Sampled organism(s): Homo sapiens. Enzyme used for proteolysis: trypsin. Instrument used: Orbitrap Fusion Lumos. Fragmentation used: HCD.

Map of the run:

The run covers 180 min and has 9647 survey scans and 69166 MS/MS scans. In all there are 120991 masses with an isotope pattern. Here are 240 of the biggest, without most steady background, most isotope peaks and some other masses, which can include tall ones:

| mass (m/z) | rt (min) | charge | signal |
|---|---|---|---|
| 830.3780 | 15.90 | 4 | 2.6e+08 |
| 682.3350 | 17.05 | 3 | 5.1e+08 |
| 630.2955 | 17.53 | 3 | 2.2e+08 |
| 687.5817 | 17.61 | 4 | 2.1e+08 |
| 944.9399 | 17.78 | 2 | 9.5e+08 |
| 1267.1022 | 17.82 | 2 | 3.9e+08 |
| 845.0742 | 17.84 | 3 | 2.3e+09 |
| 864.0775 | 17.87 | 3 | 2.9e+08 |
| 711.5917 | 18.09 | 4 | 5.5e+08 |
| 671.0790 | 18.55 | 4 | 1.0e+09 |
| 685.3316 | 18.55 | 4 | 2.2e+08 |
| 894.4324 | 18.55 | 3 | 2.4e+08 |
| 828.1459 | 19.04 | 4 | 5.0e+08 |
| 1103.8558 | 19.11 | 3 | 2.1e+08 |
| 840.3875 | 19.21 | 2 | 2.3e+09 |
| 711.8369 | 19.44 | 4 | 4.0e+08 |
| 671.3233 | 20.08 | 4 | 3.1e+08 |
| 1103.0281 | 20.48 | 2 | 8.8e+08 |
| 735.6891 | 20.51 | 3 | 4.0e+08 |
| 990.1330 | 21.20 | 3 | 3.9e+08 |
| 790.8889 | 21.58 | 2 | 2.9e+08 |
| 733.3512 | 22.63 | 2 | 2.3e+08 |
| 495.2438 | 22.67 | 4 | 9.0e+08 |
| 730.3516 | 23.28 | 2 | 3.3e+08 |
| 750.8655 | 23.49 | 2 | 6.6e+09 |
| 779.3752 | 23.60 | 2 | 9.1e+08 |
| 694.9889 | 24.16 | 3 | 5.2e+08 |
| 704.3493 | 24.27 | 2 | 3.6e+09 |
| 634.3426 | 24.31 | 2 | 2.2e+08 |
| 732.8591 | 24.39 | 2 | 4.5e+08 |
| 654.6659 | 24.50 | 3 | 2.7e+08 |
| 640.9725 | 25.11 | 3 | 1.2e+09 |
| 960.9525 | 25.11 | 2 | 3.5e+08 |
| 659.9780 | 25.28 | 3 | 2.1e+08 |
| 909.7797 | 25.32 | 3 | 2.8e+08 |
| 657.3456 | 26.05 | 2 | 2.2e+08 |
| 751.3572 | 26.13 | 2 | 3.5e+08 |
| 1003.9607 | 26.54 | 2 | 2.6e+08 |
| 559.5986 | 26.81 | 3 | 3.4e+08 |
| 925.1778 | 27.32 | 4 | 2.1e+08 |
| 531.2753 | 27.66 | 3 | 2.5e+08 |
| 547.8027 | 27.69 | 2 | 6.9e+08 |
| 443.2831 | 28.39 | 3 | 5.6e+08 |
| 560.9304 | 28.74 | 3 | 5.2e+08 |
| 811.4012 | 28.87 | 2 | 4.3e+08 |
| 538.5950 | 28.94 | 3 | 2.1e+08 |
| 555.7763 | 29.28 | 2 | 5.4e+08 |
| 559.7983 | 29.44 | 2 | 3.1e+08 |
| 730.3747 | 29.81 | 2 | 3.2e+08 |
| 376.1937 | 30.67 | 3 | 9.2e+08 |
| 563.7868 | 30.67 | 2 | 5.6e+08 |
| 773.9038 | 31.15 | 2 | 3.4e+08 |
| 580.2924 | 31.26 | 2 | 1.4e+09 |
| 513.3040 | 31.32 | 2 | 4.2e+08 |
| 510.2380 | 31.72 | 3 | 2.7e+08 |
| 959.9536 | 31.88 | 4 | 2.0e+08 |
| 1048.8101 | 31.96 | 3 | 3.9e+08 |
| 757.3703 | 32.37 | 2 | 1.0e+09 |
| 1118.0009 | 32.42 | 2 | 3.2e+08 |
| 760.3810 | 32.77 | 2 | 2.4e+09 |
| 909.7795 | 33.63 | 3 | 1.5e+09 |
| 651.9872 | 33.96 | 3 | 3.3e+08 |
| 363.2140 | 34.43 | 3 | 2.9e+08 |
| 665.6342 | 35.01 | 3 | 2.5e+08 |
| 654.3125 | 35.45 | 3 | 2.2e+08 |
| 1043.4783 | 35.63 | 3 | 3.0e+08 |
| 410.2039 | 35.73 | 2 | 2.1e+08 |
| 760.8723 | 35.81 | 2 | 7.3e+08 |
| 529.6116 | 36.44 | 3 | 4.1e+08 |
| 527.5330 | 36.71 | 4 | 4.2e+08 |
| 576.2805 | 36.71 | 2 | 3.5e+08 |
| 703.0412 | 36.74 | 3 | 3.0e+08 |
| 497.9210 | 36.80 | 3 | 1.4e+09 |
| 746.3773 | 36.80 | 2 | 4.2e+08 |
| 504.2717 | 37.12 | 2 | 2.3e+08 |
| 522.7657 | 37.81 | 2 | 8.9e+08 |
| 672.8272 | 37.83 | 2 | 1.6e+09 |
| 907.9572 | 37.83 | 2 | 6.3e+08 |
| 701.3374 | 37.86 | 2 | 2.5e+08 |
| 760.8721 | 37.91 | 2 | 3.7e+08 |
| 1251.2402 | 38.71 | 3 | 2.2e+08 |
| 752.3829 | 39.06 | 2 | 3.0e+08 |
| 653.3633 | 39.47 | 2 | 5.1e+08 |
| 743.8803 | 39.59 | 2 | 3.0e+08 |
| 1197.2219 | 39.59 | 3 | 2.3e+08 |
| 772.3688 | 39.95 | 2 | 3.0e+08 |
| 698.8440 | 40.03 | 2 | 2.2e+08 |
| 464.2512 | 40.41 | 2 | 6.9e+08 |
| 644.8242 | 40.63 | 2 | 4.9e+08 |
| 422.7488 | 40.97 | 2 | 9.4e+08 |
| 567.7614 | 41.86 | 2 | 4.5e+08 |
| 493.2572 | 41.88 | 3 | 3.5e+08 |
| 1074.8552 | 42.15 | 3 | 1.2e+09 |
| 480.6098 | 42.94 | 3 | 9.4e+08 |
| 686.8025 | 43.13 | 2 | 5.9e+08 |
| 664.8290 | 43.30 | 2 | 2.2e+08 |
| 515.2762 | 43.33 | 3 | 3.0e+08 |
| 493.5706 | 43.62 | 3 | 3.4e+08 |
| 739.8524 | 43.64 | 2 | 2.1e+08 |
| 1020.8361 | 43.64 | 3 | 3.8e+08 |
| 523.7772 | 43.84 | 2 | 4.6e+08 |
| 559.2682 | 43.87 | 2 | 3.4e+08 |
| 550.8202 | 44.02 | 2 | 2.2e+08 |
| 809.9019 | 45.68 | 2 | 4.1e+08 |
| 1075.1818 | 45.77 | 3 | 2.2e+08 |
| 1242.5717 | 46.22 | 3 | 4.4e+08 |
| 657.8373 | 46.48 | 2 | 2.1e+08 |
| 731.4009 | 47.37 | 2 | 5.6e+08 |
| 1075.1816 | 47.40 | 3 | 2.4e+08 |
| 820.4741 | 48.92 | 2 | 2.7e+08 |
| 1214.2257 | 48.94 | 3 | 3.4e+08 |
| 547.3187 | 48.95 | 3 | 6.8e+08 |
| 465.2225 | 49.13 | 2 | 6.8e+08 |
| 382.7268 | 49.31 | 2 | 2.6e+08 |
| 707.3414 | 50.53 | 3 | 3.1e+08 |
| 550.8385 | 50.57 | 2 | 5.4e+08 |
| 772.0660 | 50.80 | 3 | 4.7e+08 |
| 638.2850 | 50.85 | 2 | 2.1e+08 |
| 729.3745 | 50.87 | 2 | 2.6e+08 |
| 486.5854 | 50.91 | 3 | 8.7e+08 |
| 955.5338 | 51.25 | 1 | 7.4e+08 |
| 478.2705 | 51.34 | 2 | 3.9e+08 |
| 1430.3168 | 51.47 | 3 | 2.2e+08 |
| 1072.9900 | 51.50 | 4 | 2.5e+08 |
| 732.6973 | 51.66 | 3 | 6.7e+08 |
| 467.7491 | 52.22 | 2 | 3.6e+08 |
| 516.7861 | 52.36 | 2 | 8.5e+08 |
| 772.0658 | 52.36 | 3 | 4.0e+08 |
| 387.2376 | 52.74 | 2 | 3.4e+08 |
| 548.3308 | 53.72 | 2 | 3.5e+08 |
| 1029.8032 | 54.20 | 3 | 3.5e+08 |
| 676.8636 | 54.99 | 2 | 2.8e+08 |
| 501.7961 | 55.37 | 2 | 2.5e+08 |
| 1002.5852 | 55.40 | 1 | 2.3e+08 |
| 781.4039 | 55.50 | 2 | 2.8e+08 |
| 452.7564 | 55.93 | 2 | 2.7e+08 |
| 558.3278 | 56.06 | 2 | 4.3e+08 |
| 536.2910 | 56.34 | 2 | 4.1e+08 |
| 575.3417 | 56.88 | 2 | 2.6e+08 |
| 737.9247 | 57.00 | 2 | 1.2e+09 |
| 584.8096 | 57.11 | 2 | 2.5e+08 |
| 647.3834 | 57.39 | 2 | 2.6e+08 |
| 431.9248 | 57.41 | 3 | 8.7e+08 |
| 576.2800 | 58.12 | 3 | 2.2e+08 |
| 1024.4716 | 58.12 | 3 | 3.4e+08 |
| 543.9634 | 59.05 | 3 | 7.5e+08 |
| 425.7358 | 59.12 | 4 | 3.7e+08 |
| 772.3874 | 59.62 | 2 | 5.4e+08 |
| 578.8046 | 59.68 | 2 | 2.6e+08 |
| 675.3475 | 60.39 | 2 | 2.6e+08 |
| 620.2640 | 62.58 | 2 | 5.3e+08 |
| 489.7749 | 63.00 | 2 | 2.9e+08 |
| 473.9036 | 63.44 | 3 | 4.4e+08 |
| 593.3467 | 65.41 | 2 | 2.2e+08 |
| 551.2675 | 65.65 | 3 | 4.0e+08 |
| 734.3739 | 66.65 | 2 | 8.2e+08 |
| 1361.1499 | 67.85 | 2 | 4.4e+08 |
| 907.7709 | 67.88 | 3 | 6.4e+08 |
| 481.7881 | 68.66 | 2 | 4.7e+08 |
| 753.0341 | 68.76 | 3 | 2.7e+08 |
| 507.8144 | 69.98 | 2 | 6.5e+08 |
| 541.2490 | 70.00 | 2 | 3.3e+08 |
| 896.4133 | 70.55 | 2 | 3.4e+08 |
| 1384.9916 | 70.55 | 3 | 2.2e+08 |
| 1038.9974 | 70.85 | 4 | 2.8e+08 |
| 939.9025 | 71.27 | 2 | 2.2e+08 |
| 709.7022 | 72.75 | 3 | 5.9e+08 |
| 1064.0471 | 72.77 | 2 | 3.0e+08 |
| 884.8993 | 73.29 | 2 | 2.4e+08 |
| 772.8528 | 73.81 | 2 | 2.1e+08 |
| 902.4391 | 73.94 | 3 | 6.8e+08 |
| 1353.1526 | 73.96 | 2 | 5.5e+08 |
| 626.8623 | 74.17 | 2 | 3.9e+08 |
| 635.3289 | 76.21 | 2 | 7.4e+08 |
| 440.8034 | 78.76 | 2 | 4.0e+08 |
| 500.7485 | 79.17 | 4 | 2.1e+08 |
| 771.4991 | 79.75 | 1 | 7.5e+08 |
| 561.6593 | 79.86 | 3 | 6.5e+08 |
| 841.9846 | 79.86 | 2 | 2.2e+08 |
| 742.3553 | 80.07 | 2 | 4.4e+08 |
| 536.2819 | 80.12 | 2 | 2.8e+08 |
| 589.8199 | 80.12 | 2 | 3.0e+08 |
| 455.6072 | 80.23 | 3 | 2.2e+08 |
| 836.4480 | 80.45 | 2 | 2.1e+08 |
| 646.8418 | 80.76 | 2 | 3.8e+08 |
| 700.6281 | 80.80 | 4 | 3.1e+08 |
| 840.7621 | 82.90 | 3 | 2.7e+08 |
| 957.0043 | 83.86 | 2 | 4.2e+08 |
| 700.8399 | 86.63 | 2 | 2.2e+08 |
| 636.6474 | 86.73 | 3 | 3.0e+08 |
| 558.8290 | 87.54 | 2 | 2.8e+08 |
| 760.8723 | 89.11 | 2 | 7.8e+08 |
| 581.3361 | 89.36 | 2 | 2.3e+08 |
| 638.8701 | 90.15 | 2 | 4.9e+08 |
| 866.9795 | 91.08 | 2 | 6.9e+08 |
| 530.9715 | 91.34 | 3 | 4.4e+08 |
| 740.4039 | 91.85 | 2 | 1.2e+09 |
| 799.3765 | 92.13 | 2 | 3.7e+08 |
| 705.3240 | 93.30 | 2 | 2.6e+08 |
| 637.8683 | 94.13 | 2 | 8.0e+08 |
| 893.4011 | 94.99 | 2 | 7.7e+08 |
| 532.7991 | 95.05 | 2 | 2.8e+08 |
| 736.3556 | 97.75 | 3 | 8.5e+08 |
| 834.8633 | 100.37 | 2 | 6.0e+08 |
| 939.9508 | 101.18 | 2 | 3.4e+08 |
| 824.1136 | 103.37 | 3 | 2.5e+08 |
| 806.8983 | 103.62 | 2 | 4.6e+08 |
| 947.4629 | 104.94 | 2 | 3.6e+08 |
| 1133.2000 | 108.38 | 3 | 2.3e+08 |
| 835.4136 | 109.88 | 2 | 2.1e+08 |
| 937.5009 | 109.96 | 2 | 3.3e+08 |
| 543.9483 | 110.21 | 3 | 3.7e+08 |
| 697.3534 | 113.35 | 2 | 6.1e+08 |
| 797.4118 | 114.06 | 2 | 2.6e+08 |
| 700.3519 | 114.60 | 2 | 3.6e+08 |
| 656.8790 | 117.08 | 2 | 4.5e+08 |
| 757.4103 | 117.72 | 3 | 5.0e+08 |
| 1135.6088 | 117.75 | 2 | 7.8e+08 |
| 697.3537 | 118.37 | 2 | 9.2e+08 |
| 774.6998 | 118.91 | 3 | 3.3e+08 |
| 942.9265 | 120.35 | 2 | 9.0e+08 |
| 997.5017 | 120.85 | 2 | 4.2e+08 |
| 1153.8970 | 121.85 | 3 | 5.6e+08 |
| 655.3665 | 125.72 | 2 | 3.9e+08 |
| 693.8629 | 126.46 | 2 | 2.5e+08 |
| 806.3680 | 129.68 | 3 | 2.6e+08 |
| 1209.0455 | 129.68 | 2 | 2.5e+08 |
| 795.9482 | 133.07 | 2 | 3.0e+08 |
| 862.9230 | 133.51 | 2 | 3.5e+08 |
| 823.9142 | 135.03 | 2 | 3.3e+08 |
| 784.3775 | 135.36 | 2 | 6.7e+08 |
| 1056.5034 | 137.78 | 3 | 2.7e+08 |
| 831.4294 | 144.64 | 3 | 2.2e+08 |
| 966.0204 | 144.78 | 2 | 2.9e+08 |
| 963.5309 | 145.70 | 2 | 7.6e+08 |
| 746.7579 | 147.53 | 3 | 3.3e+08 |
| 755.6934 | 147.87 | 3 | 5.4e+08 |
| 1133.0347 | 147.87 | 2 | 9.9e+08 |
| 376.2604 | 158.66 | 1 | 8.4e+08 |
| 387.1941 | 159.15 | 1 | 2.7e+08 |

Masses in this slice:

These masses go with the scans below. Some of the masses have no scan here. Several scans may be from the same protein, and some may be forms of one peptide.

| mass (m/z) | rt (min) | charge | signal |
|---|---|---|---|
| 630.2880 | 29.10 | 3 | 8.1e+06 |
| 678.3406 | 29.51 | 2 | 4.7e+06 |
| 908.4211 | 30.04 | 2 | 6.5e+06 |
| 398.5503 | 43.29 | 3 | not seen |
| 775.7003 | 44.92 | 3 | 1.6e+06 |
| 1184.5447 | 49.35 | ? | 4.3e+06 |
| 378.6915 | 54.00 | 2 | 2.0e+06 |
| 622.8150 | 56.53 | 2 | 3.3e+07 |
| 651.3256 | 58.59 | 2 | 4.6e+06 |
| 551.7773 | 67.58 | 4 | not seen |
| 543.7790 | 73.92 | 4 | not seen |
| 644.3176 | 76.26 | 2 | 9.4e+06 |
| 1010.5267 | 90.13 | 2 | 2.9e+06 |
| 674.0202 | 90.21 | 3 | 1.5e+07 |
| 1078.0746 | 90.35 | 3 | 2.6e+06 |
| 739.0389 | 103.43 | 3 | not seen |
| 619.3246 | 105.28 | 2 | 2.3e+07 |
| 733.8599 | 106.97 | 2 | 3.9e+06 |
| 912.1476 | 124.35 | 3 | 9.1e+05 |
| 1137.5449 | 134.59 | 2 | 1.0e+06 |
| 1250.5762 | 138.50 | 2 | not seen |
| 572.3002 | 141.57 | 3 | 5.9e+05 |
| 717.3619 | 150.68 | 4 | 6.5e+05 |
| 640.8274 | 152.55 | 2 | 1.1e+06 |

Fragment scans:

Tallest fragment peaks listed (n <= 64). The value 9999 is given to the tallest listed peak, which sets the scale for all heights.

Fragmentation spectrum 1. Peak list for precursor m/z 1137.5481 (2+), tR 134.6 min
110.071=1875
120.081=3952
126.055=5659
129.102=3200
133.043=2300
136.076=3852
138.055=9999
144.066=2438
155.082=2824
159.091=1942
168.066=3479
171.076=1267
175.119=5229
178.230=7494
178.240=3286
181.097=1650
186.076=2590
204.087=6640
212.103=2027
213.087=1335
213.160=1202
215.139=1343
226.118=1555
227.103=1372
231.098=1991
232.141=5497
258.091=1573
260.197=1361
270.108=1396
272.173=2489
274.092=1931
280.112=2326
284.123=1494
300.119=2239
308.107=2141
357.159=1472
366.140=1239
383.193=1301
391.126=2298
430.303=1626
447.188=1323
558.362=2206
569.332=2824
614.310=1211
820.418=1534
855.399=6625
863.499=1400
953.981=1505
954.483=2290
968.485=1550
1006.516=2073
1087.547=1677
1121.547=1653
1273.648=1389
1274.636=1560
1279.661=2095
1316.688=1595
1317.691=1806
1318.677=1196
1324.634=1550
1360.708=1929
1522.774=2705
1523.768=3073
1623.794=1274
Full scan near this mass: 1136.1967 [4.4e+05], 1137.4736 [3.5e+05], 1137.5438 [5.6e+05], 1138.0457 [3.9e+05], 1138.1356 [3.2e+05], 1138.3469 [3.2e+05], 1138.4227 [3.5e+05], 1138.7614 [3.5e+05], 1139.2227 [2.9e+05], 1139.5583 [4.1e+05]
Labelled peaks: 120.081 = immonium F, 129.102 = y(1)-H2O, 133.043 = immonium C(cam), 391.126 = b(3), 558.362 = y(6), 1279.661 = y(13), 231.098 = b(2), 159.091 = immonium W, 430.303 = y(4), 863.499 = y(9), 260.197 = y(2), 213.087 = b(2)-H2O, 1623.794 = y(16)
Peptide: TEC(+57.02)FITGWGETQ(+0.98)GTFGAGLLK
Confidence: high, 85%

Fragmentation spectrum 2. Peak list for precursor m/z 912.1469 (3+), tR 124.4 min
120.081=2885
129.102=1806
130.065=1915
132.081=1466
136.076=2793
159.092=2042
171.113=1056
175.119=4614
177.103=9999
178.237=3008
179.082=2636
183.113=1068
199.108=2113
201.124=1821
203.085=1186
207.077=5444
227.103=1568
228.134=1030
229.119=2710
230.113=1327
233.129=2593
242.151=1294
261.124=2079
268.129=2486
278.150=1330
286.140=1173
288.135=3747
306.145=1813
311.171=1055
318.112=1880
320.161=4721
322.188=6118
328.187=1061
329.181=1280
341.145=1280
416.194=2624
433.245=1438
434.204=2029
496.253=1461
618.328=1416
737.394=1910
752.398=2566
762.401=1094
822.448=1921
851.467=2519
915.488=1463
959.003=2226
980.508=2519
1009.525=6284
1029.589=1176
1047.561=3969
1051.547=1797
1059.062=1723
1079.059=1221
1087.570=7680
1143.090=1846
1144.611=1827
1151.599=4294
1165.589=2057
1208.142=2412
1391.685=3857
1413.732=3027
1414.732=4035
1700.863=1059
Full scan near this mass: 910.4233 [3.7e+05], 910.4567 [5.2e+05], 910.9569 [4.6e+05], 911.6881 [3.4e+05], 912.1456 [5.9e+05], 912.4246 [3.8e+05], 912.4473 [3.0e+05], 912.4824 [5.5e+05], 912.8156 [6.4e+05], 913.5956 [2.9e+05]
Labelled peaks: 1087.570 = y(20)^2, 1009.525 = y(18)^2, 207.077 = b(1), 320.161 = b(2), 175.119 = y(1), 1151.599 = y(21)^2, 136.076 = immonium Y, 179.082 = a(1), 1208.142 = y(22)^2, 959.003 = y(17)^2, 159.092 = immonium W, 822.448 = y(15)^2, 737.394 = y(13)^2, 1143.090 = y(21)-NH3^2, 1059.062 = y(19)^2, 915.488 = y(16)^2, 433.245 = b(3), 618.328 = b(5), 1079.059 = y(20)-NH3^2, 1029.589 = y(9), 228.134 = int GLG
Peptide: (+43.01)-YILQGVTSWGLGC(+57.02)ARPNKPGVYVR
Confidence: high, 85%

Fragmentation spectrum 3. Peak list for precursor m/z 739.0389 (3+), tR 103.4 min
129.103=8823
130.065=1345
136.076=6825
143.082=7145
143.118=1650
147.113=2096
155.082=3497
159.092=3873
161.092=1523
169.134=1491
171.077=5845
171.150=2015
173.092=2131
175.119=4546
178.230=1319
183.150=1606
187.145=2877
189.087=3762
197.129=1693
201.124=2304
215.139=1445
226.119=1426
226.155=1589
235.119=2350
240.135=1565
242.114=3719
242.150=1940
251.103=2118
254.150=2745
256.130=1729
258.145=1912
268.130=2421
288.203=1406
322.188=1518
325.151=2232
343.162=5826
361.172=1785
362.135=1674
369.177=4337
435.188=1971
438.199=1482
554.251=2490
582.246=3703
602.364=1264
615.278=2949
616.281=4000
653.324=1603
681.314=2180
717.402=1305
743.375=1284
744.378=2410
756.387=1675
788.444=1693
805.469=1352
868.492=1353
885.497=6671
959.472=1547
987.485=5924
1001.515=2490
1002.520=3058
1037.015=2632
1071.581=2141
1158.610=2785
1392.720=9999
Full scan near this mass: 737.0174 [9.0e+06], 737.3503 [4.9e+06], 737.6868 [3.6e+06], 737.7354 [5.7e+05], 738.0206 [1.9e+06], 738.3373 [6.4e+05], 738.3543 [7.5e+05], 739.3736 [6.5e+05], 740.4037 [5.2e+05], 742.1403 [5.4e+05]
Labelled peaks: 1392.720 = y(11), 143.082 = b(1), 885.497 = y(7), 987.485 = y(17)^2, 175.119 = y(1), 159.092 = immonium W, 1158.610 = y(9), 1037.015 = y(18)^2, 1071.581 = y(8), 242.150 = b(2), 788.444 = y(6), 756.387 = y(12)-H2O^2, 288.203 = y(2), 602.364 = y(5)
Peptide: (+43.01)-VVGGC(+57.02)VAHPHSWPWQVSLR
Confidence: high, 90%

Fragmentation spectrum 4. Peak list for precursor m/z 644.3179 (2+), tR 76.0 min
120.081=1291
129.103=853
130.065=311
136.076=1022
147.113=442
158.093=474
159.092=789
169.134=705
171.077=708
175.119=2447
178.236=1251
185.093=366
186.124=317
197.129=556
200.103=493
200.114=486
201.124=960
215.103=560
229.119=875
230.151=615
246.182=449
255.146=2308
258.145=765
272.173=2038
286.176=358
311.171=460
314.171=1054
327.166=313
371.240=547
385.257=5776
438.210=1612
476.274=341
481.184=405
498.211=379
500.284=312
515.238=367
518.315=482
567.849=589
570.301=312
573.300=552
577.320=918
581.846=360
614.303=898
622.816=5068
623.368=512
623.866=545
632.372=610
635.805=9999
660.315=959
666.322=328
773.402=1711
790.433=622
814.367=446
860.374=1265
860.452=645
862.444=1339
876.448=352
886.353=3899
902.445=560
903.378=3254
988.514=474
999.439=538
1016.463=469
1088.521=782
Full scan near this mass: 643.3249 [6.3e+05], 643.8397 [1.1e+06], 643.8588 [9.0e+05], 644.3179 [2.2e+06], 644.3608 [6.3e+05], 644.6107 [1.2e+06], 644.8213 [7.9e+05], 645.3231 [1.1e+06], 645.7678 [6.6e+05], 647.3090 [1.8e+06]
Labelled peaks: 635.805 = precursor-NH3^2, 385.257 = y(3), 886.353 = b(6)-NH3, 903.378 = b(6), 175.119 = y(1), 255.146 = y(2)-NH3, 272.173 = y(2), 773.402 = y(6), 201.124 = int DI-CO, 660.315 = y(5), 229.119 = int DI, 159.092 = immonium W, 1088.521 = y(8), 902.445 = y(7), 999.439 = b(7)-NH3, 200.114 = b(1), 158.093 = y(1)-NH3, 1016.463 = b(7), 498.211 = b(3)-NH3, 515.238 = b(3), 500.284 = y(4)
Peptide: (+43.01)-RWELC(+57.02)DIPR
Confidence: high, 85%

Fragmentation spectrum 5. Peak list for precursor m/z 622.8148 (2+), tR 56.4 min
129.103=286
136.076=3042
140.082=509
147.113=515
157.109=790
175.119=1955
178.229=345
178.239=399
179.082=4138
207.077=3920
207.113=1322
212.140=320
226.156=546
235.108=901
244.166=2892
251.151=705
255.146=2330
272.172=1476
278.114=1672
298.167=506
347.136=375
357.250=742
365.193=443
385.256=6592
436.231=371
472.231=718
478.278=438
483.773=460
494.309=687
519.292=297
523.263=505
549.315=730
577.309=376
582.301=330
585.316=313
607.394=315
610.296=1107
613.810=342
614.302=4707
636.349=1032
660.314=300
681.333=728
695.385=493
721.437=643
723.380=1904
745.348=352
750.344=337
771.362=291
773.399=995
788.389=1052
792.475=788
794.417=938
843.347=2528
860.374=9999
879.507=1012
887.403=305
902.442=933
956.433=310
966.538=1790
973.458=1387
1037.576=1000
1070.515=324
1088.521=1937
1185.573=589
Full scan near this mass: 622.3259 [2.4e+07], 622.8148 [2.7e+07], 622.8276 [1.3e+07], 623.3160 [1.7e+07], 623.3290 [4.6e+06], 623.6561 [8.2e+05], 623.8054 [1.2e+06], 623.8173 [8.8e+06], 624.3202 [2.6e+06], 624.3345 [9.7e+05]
Relative to scan 4, the neutral mass is about 43.01 Da lighter. The peaks in common include that scan's y(1), y(2), y(3), y(5), y(6), y(7) and y(8). Shifted by that mass: scan 4's b(3) to 472.231, b(6) to 860.374, b(7) to 973.458.
Labelled peaks: 860.374 = b(6), 385.256 = y(3), 614.302 = precursor-NH3^2, 843.347 = b(6)-NH3, 255.146 = y(2)-NH3, 175.119 = y(1), 1088.521 = y(8), 272.172 = y(2), 973.458 = b(7), 773.399 = y(6), 902.442 = y(7), 157.109 = y(1)-H2O, 472.231 = b(3), 745.348 = b(5), 613.810 = precursor-H2O^2, 1070.515 = b(8), 585.316 = b(4), 956.433 = b(7)-NH3, 660.314 = y(5)
Peptide: RWELC(+57.02)DIPR
Confidence: very high, 99%

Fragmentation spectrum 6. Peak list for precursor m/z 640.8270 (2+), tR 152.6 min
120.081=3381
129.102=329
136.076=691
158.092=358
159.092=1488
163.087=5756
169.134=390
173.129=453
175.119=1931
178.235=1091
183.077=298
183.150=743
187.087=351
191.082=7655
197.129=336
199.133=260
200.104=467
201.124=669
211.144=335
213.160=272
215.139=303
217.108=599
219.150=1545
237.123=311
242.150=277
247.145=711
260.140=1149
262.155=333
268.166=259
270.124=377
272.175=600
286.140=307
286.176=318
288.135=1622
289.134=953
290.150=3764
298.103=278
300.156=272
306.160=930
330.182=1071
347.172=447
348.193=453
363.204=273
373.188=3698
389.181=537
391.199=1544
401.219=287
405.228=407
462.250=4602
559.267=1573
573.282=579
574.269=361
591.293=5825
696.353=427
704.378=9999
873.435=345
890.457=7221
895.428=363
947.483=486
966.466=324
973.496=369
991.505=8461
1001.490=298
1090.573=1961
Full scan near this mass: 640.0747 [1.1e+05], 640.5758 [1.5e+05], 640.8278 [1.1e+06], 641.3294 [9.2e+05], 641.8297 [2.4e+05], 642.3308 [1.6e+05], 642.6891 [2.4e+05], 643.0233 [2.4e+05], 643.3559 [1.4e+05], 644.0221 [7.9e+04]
Labelled peaks: 704.378 = y(6), 991.505 = y(8), 191.082 = b(1), 890.457 = y(7), 591.293 = y(5), 163.087 = a(1), 462.250 = y(4), 290.150 = b(2), 373.188 = b(3)-H2O, 120.081 = immonium F, 1090.573 = y(9), 175.119 = y(1), 288.135 = int TW, 559.267 = b(4)-H2O, 391.199 = b(3), 159.092 = immonium W, 260.140 = int TW-CO, 289.134 = y(2)-NH3, 306.160 = y(2), 201.124 = int VT, 573.282 = y(5)-H2O, 173.129 = int VT-CO, 405.228 = y(3), 270.124 = int TW-H2O, 973.496 = y(8)-H2O, 574.269 = y(5)-NH3, 158.092 = y(1)-NH3, 873.435 = y(7)-NH3, 262.155 = a(2), 286.140 = int EGV, 401.219 = int TWI, 363.204 = a(3), 300.156 = int IEG
Peptide: (+43.01)-FVTWIEGVMR
Confidence: high, 90%

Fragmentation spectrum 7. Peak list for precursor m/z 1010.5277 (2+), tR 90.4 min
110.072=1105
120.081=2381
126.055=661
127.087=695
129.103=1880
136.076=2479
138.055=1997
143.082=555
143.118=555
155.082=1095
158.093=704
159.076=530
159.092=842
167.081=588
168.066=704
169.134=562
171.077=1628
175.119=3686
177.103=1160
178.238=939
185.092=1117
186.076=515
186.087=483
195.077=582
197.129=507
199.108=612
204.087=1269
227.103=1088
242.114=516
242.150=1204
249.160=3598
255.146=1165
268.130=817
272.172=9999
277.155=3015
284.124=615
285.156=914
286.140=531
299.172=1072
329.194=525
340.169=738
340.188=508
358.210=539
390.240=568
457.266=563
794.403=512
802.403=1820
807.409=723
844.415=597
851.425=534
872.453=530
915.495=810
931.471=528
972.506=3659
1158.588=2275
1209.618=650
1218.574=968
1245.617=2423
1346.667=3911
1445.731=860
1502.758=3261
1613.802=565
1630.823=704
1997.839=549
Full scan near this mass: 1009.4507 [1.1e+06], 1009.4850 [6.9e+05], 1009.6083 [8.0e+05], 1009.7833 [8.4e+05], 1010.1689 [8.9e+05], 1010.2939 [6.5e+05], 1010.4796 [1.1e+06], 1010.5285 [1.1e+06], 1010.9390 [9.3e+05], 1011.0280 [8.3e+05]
Labelled peaks: 1346.667 = y(12), 972.506 = y(9), 249.160 = a(2), 1502.758 = y(14), 277.155 = b(2), 136.076 = immonium Y, 1245.617 = y(11), 1158.588 = y(10), 129.103 = y(1)-H2O, 802.403 = y(7), 299.172 = int LQG, 285.156 = int QGV, 1445.731 = y(13), 159.092 = immonium W, 1630.823 = y(15), 390.240 = b(3), 1613.802 = y(15)-NH3, 358.210 = y(3), 872.453 = y(16)^2
Peptide: YILQGVTSWGLGC(+57.02)ARPNK
Confidence: very high, 99%

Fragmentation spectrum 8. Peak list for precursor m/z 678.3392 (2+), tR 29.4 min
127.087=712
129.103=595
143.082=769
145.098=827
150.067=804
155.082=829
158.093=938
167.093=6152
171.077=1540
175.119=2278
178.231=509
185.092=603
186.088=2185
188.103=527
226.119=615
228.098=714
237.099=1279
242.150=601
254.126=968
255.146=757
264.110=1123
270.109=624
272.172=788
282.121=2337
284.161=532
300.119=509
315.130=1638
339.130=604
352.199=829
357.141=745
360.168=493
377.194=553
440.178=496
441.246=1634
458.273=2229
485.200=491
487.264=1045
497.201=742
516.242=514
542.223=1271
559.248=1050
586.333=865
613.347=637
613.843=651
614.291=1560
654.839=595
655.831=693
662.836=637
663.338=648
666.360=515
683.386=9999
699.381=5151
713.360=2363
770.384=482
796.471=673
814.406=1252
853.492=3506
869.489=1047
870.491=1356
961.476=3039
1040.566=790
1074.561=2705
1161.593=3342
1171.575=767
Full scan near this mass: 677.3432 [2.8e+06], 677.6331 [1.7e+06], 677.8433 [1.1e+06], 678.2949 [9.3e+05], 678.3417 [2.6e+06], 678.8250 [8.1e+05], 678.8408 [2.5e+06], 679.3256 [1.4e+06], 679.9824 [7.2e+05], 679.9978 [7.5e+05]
Labelled peaks: 167.093 = a(1), 1161.593 = y(10), 961.476 = y(8), 1074.561 = y(9), 713.360 = y(6), 282.121 = b(2), 175.119 = y(1), 814.406 = y(7), 264.110 = b(2)-H2O, 487.264 = y(4), 254.126 = a(2), 158.093 = y(1)-NH3, 272.172 = y(2), 255.146 = y(2)-NH3, 377.194 = b(3)-H2O
Peptide: (+57.02)-HSIFTPETNPR
Confidence: moderate, 65%
Other candidates: H(+57.02)SIFTPETNPR (very low, 25%)
The doubt is over which residue is modified.

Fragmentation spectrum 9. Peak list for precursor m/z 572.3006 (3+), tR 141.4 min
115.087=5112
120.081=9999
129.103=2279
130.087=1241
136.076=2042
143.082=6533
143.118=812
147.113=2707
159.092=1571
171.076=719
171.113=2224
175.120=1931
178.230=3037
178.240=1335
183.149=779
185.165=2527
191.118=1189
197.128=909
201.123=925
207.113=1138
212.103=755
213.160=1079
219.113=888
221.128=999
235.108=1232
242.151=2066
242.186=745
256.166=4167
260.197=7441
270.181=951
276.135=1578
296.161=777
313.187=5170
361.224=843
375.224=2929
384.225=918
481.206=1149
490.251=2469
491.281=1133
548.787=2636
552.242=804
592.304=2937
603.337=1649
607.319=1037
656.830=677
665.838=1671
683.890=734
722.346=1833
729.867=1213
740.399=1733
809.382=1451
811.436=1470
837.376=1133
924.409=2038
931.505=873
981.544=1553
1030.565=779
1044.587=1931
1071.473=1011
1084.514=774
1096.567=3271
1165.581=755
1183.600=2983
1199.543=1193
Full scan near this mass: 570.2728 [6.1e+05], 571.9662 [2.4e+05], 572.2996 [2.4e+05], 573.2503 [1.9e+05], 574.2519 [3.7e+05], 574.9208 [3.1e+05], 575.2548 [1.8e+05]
Labelled peaks: 260.197 = y(2), 143.082 = b(2), 115.087 = a(2), 256.166 = b(3), 147.113 = y(1), 129.103 = y(1)-H2O, 136.076 = immonium Y, 130.087 = y(1)-NH3, 242.186 = y(2)-H2O
Peptide: AALEAYC(+57.02)KKYEQLK
Confidence: high, 85%

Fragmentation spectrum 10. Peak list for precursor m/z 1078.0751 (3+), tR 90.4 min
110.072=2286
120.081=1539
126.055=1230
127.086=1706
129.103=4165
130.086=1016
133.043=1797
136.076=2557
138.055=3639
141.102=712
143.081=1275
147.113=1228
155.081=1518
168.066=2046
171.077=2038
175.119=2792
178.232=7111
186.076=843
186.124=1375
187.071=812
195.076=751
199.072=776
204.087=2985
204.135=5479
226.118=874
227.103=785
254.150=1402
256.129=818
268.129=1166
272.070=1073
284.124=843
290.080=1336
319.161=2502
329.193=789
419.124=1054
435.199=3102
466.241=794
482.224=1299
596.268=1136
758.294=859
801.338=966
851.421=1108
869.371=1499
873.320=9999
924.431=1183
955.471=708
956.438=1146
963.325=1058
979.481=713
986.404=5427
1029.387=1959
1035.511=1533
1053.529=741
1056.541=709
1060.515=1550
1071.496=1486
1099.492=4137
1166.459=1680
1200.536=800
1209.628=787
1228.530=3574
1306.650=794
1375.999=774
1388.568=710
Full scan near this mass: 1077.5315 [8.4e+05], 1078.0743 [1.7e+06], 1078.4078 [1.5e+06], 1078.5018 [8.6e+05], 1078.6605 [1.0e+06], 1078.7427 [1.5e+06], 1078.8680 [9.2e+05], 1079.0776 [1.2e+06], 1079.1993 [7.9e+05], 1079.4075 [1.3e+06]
Labelled peaks: 873.320 = b(6), 204.135 = y(2), 986.404 = b(7), 129.103 = y(1)-H2O, 1099.492 = b(8), 1228.530 = b(9), 435.199 = b(3), 136.076 = immonium Y, 319.161 = y(3), 110.072 = immonium H, 1029.387 = y(9), 133.043 = immonium C(cam), 1166.459 = y(10), 869.371 = y(8), 1071.496 = a(8), 186.124 = y(2)-H2O, 290.080 = int EC(+57.02), 482.224 = y(4), 147.113 = y(1), 596.268 = y(5), 272.070 = int EC(+57.02)-H2O, 419.124 = int EC(+57.02)E, 130.086 = y(1)-NH3, 758.294 = b(5), 187.071 = int GE, 1200.536 = a(9), 1375.999 = b(21)^2, 1388.568 = b(10)
Peptide: RYDYC(+57.02)DILEC(+57.02)EEEC(+57.02)MHC(+57.02)SGENYDGK
Confidence: very high, 99%

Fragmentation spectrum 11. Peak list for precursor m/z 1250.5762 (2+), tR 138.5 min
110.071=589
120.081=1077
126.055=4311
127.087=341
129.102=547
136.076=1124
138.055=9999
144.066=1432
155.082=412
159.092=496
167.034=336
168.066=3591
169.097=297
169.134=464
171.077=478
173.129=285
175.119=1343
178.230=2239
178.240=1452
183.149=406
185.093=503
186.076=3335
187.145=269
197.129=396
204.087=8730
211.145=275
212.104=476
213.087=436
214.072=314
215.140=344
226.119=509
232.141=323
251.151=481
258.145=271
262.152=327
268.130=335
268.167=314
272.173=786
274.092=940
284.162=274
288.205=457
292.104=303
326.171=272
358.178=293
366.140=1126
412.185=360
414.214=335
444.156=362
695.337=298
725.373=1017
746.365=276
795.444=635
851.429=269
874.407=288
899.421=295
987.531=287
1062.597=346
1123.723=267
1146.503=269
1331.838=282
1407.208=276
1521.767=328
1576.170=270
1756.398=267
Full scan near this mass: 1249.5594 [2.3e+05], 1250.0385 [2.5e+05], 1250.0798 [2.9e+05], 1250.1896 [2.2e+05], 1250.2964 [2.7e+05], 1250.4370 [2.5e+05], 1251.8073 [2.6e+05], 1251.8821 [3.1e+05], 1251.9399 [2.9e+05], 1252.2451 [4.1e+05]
Labelled peaks: nothing assigned
Peptide: none found

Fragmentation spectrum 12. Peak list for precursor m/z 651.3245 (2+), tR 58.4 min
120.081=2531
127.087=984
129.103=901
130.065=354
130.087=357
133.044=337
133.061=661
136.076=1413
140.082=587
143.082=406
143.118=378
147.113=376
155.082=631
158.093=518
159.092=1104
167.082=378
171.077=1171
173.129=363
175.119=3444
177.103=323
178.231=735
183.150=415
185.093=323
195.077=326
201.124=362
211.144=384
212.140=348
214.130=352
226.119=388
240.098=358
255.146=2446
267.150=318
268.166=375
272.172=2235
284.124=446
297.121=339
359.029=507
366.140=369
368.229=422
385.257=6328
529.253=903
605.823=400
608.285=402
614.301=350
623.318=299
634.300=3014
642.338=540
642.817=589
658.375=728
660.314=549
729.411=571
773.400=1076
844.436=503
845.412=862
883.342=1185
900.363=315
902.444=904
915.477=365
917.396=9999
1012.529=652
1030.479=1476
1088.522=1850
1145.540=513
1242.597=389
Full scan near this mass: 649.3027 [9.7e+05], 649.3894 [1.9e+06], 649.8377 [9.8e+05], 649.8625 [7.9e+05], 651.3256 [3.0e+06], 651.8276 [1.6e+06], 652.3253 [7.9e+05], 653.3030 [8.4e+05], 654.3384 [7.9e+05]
Against scan 5, the neutral mass is about 57.02 Da heavier. Shared peaks include that scan's y(1), y(2), y(3), y(5), y(6), y(7) and y(8). Moved by the same mass: that scan's b(3) to 529.253, b(4) to 642.338, b(6) to 917.396, b(7) to 1030.479.
Labelled peaks: 917.396 = b(6), 385.257 = y(3), 175.119 = y(1), 255.146 = y(2)-NH3, 272.172 = y(2), 1088.522 = y(8), 1030.479 = b(7), 159.092 = immonium W, 773.400 = y(6), 902.444 = y(7), 529.253 = b(3), 642.817 = precursor-NH3^2, 660.314 = y(5), 642.338 = b(4), 158.093 = y(1)-NH3, 368.229 = y(3)-NH3, 183.150 = int IP-CO, 211.144 = int IP, 214.130 = b(1), 133.044 = immonium C(cam), 900.363 = b(6)-NH3
Peptide: (+57.02)-RWELC(+57.02)DIPR
Confidence: high, 85%

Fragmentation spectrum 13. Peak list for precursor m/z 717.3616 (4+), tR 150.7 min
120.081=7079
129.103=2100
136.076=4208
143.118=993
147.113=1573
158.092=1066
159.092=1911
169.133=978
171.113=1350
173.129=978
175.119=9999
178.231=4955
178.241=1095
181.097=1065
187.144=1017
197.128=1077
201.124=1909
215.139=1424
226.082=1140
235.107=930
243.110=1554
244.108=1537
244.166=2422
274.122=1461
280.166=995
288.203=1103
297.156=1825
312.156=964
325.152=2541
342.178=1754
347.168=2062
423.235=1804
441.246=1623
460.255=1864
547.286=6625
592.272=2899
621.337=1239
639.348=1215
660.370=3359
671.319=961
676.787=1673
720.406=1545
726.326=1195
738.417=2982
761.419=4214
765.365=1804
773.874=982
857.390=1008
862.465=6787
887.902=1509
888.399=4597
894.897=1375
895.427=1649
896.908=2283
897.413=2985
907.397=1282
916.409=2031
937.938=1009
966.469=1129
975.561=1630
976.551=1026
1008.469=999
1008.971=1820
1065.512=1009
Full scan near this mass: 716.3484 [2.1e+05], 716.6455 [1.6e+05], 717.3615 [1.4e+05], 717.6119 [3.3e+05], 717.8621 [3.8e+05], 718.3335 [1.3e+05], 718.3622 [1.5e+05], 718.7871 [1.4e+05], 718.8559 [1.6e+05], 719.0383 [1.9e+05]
Labelled peaks: 175.119 = y(1), 862.465 = y(8), 547.286 = y(5), 761.419 = y(7), 660.370 = y(6), 738.417 = b(7), 325.152 = b(3)-NH3, 347.168 = y(3), 916.409 = y(17)^2, 201.124 = int TV, 460.255 = y(4), 1008.971 = y(19)^2 isotope, 423.235 = b(4)-H2O, 342.178 = b(3), 441.246 = b(4), 243.110 = b(2), 720.406 = b(7)-H2O, 887.902 = y(16)^2, 215.139 = int LT, 171.113 = int LG, 907.397 = y(17)-H2O^2, 621.337 = b(6)-H2O, 639.348 = b(6), 226.082 = b(2)-NH3, 197.128 = int VP, 158.092 = y(1)-NH3, 187.144 = int LT-CO, 1008.469 = y(19)^2, 143.118 = int LG-CO, 169.133 = int VP-CO, 173.129 = int TV-CO
Peptide: QNVVPTVLALGSDVDMDVLTTLSLGDR, carrying a calcium ion in place of two protons (+37.947 Da) at an undetermined site
Confidence: high, 90%

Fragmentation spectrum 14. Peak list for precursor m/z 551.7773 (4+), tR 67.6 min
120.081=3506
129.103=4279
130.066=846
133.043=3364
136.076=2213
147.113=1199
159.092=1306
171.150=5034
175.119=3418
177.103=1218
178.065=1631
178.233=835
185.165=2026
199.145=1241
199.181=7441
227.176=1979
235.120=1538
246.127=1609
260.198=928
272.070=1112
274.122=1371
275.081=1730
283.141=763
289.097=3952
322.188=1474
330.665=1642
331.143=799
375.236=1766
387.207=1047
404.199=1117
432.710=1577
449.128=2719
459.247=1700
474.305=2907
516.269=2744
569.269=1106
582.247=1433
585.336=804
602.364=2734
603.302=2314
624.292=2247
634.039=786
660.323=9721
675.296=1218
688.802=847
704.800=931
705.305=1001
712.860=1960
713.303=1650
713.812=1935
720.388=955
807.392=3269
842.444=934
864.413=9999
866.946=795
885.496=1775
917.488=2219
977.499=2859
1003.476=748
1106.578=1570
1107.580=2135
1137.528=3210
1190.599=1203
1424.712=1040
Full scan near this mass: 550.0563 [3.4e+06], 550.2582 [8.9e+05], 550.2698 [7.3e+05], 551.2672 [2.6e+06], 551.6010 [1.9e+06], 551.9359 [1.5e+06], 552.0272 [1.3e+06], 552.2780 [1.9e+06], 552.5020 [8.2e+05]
Labelled peaks: 171.150 = a(2), 175.119 = y(1), 133.043 = immonium C(cam), 474.305 = y(4), 602.364 = y(5), 917.488 = y(7), 712.860 = y(11)^2, 375.236 = y(3), 275.081 = int GGC(+57.02), 459.247 = y(7)^2, 159.092 = immonium W, 199.145 = b(2), 1190.599 = y(9), 1424.712 = y(11), 585.336 = y(5)-NH3, 331.143 = int C(+57.02)VA, 1003.476 = y(17)^2
Peptide: VVGGC(+57.02)VAHPHSWPW(+31.99)QVSLR
Confidence: very low, 35%

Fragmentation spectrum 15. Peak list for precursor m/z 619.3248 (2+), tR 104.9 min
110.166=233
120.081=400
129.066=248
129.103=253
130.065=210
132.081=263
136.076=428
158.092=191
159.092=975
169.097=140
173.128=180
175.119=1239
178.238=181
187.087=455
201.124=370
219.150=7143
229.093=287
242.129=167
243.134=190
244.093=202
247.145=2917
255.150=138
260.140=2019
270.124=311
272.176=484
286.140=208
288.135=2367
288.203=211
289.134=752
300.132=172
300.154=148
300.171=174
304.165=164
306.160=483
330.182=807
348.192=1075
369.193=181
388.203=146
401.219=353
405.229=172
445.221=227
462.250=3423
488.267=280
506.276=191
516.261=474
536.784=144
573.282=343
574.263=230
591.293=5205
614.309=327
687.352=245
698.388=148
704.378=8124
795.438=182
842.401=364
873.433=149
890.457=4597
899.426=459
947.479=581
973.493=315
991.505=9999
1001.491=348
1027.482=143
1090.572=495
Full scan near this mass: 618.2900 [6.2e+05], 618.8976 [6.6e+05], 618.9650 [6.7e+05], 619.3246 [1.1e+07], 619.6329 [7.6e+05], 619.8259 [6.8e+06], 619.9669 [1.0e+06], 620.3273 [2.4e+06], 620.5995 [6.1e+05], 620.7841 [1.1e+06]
Relative to scan 6, the neutral mass is about 43.00 Da lighter. Recurring here: scan 6's y(2), y(3), y(4), y(5), y(6), y(7), y(8) and y(9). Moved by the same mass: scan 6's b(2) to 247.145, b(3) to 348.192.
Labelled peaks: 991.505 = y(8), 704.378 = y(6), 219.150 = a(2), 591.293 = y(5), 890.457 = y(7), 462.250 = y(4), 247.145 = b(2), 288.135 = int TW, 260.140 = int TW-CO, 175.119 = y(1), 348.192 = b(3), 159.092 = immonium W, 330.182 = b(3)-H2O, 289.134 = y(2)-NH3, 1090.572 = y(9), 272.176 = int WI-CO, 306.160 = y(2), 516.261 = b(4)-H2O, 120.081 = immonium F, 201.124 = int VT, 401.219 = int TWI, 573.282 = y(5)-H2O, 973.493 = y(8)-H2O, 270.124 = int TW-H2O, 687.352 = y(6)-NH3, 574.263 = y(5)-NH3, 445.221 = y(4)-NH3, 286.140 = int EGV, 158.092 = y(1)-NH3, 243.134 = int IE, 173.128 = int VT-CO, 300.171 = int WI, 405.229 = y(3), 873.433 = y(7)-NH3, 300.154 = int IEG, 388.203 = y(3)-NH3, 536.784 = y(9)-H2O^2
Peptide: FVTWIEGVMR
Confidence: very high, 99%

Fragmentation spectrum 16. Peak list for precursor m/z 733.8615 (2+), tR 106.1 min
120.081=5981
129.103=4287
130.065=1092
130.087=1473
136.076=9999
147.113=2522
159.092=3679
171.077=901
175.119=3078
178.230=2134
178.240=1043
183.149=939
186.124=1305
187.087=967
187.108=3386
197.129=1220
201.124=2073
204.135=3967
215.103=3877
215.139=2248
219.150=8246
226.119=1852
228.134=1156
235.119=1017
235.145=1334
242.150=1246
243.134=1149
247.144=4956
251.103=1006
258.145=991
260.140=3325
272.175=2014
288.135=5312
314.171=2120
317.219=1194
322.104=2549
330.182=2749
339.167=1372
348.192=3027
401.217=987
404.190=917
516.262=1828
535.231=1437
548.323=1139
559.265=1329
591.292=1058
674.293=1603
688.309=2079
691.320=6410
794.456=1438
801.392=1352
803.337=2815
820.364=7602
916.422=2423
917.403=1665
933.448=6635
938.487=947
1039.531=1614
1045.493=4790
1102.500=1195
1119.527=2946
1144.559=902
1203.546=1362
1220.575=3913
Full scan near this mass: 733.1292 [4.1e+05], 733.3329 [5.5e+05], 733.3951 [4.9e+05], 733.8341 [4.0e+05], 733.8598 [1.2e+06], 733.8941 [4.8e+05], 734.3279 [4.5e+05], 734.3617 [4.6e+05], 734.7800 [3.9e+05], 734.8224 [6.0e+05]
Against scan 15, this peptide measures about 229.07 Da heavier. Shared peaks include that scan's b(2) and b(3). Shifted by that mass: scan 15's y(1) to 404.190 (y(3) here), y(2) to 535.231 (y(4) here), y(4) to 691.320 (y(6) here), y(5) to 820.364 (y(7) here), y(6) to 933.448 (y(8) here).
Labelled peaks: 219.150 = a(2), 820.364 = y(7), 933.448 = y(8), 691.320 = y(6), 120.081 = immonium F, 288.135 = int TW, 247.144 = b(2), 1220.575 = y(10), 159.092 = immonium W, 260.140 = int TW-CO, 348.192 = b(3), 1119.527 = y(9), 803.337 = y(7)-NH3, 330.182 = b(3)-H2O, 916.422 = y(8)-NH3, 215.139 = int IE-CO, 201.124 = int VT, 516.262 = b(4)-H2O, 674.293 = y(6)-NH3, 535.231 = y(4), 1203.546 = y(10)-NH3, 1102.500 = y(9)-NH3, 243.134 = int IE, 401.217 = int TWI, 404.190 = y(3)
Peptide: FVTWIEGVMRN(+0.98)N
Confidence: very high, 98%

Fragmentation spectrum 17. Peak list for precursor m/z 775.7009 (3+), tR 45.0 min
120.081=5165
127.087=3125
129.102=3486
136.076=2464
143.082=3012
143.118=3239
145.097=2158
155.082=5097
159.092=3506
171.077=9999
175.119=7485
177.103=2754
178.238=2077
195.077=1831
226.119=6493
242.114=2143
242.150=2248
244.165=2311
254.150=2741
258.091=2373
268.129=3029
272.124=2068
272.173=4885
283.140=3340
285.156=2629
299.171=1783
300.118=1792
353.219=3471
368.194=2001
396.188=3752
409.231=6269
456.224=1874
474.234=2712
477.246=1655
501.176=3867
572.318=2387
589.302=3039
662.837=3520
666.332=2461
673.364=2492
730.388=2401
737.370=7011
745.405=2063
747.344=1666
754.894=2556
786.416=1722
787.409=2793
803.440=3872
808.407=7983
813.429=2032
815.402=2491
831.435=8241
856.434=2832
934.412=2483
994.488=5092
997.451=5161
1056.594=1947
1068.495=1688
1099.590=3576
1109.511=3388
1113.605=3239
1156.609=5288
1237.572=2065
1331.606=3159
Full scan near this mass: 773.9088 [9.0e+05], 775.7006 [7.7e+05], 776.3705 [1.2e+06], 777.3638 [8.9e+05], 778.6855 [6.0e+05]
Labelled peaks: 831.435 = b(8), 808.407 = y(7), 175.119 = y(1), 737.370 = y(6), 409.231 = y(3), 994.488 = y(8), 803.440 = a(8), 501.176 = int PC(+57.02)QD, 159.092 = immonium W, 1109.511 = y(9), 1331.606 = b(12), 673.364 = b(6), 666.332 = y(5), 730.388 = b(7), 572.318 = b(5), 1237.572 = y(10), 813.429 = b(8)-H2O, 456.224 = b(4)-NH3
Peptide: (+43.01)-RATTVTGTPC(+57.02)QDWAAQEPHR
Confidence: low, 55%

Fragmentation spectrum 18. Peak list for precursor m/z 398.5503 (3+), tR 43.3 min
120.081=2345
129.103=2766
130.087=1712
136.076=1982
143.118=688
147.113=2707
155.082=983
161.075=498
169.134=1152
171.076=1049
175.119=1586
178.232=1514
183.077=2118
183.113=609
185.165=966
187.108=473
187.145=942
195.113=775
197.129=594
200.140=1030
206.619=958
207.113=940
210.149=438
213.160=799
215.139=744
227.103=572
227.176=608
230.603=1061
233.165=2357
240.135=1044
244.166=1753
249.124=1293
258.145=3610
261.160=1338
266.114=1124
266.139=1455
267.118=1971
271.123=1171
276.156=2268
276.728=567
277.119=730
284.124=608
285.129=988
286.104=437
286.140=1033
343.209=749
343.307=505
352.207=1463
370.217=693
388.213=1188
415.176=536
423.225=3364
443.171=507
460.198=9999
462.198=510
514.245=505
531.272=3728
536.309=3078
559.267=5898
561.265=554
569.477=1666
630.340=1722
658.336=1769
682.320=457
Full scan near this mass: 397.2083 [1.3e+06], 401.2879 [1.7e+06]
Labelled peaks: 460.198 = b(3), 559.267 = b(4), 531.272 = a(4), 258.145 = y(2)-H2O, 423.225 = y(3), 536.309 = y(4), 129.103 = y(1)-H2O, 147.113 = y(1), 233.165 = int LF-CO, 120.081 = immonium F, 276.156 = y(2), 658.336 = b(5), 630.340 = a(5), 130.087 = y(1)-NH3, 261.160 = int LF, 249.124 = int FE-CO, 230.603 = b(3)^2, 185.165 = int VL-CO, 213.160 = int VL, 277.119 = int FE, 443.171 = b(3)-NH3, 161.075 = a(1)
Peptide: (+57.02)-MRDVVLFEK
Confidence: low, 60%
Other candidates: MRD(+57.02)VVLFEK (very low, 10%)
The doubt is over which residue is modified.

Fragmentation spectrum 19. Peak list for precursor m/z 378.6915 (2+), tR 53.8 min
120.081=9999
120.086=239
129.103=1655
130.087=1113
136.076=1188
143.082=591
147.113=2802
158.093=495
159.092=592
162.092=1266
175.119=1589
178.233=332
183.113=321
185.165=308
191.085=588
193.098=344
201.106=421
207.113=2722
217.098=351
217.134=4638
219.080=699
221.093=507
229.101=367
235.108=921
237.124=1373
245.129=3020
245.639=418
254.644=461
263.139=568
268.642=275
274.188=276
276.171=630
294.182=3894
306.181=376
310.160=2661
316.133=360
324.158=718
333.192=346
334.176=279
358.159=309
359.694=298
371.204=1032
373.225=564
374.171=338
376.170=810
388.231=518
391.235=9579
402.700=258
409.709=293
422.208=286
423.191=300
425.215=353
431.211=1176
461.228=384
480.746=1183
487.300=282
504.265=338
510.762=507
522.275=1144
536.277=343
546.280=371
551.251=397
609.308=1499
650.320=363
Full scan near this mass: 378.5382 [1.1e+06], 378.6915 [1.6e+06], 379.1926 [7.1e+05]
Labelled peaks: nothing assigned
Peptide: unidentified

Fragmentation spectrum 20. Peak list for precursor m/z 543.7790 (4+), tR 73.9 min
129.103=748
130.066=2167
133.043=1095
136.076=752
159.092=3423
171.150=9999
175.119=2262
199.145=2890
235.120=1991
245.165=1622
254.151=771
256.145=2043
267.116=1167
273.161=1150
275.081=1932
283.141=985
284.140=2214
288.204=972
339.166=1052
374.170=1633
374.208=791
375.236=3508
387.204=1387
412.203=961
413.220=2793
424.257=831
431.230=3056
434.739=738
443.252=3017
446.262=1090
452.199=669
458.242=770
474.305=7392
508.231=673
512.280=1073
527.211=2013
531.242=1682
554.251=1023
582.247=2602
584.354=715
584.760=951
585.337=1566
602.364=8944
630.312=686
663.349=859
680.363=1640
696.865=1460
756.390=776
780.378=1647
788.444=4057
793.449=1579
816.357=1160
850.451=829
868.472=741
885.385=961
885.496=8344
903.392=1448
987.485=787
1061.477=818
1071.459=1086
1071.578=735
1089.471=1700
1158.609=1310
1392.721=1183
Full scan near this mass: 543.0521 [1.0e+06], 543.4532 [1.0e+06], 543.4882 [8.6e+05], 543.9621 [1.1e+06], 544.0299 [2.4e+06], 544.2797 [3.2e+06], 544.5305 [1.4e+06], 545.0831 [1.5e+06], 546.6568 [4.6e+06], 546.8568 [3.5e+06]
Against scan 3, this peptide measures about 43.01 Da lighter. The peaks in common include that scan's y(2), y(5), y(6), y(7), y(8), y(9), y(11) and y(17)^2. Moved by the same mass: scan 3's b(2) to 199.145.
Labelled peaks: 171.150 = a(2), 602.364 = y(5), 885.496 = y(7), 474.305 = y(4), 788.444 = y(6), 375.236 = y(3), 159.092 = immonium W, 443.252 = y(7)^2, 199.145 = b(2), 175.119 = y(1), 284.140 = int WP, 256.145 = int WP-CO, 235.120 = int HP, 275.081 = int GGC(+57.02), 780.378 = b(8), 585.337 = y(5)-NH3, 696.865 = y(11)^2, 1158.609 = y(9), 1392.721 = y(11), 133.043 = immonium C(cam), 288.204 = y(2), 850.451 = y(14)^2, 987.485 = y(17)^2, 756.390 = y(12)-H2O^2, 868.472 = y(7)-NH3, 434.739 = y(7)-NH3^2, 1071.578 = y(8), 584.354 = y(5)-H2O, 508.231 = int PHSW
Peptide: VVGGC(+57.02)VAHPHSWPWQVSLR
Confidence: very high, 99%

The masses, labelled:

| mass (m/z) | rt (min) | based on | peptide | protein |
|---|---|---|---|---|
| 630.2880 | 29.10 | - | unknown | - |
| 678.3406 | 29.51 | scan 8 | (+57.02)-HSIFTPETNPR (site uncertain) | PLG |
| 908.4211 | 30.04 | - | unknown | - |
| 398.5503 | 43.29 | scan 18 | (+57.02)-MRDVVLFEK (uncertain) | PLG (or a close relative), if the peptide is right |
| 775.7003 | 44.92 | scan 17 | (+43.01)-RATTVTGTPC(+57.02)QDWAAQEPHR (uncertain) | PLG, if the peptide is right |
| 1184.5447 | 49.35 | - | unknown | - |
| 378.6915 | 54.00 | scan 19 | unknown | - |
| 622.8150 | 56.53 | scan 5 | RWELC(+57.02)DIPR | PLG |
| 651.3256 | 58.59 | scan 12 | (+57.02)-RWELC(+57.02)DIPR | PLG |
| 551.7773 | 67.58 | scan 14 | VVGGC(+57.02)VAHPHSWPW(+31.99)QVSLR (only a guess) | PLG, if the peptide is right |
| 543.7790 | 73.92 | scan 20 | VVGGC(+57.02)VAHPHSWPWQVSLR | PLG |
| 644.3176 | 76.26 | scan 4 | (+43.01)-RWELC(+57.02)DIPR | PLG |
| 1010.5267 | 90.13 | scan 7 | YILQGVTSWGLGC(+57.02)ARPNK | PLG (or a close relative) |
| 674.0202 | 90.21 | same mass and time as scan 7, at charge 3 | YILQGVTSWGLGC(+57.02)ARPNK | PLG (or a close relative) |
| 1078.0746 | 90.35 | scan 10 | RYDYC(+57.02)DILEC(+57.02)EEEC(+57.02)MHC(+57.02)SGENYDGK | PLG |
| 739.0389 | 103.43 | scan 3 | (+43.01)-VVGGC(+57.02)VAHPHSWPWQVSLR | PLG |
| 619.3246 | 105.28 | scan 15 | FVTWIEGVMR | PLG |
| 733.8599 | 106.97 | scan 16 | FVTWIEGVMRN(+0.98)N | PLG |
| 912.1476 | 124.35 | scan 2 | (+43.01)-YILQGVTSWGLGC(+57.02)ARPNKPGVYVR | PLG |
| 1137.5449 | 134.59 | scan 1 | TEC(+57.02)FITGWGETQ(+0.98)GTFGAGLLK | PLG |
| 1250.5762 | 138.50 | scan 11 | unknown | - |
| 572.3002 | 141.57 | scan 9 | AALEAYC(+57.02)KKYEQLK | - |
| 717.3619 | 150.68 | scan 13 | QNVVPTVLALGSDVDMDVLTTLSLGDR with a calcium ion in place of two protons (+37.947 Da); the site is not settled | COL6A2 |
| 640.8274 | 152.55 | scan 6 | (+43.01)-FVTWIEGVMR | PLG |

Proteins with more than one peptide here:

- Scans 1, 2, 3, 4, 5, 6, 7, 8, 10, 12, 15, 16 and 20: 9 peptides of Plasminogen (PLG, P00747). These scans cover residues 172-196, 253-261, 513-523, 581-599, 697-717, 772-795 and 799-810 of its 810 residues. 1 of the peptides could also come from a close relative. Scans 14, 17 and 18 may belong here too.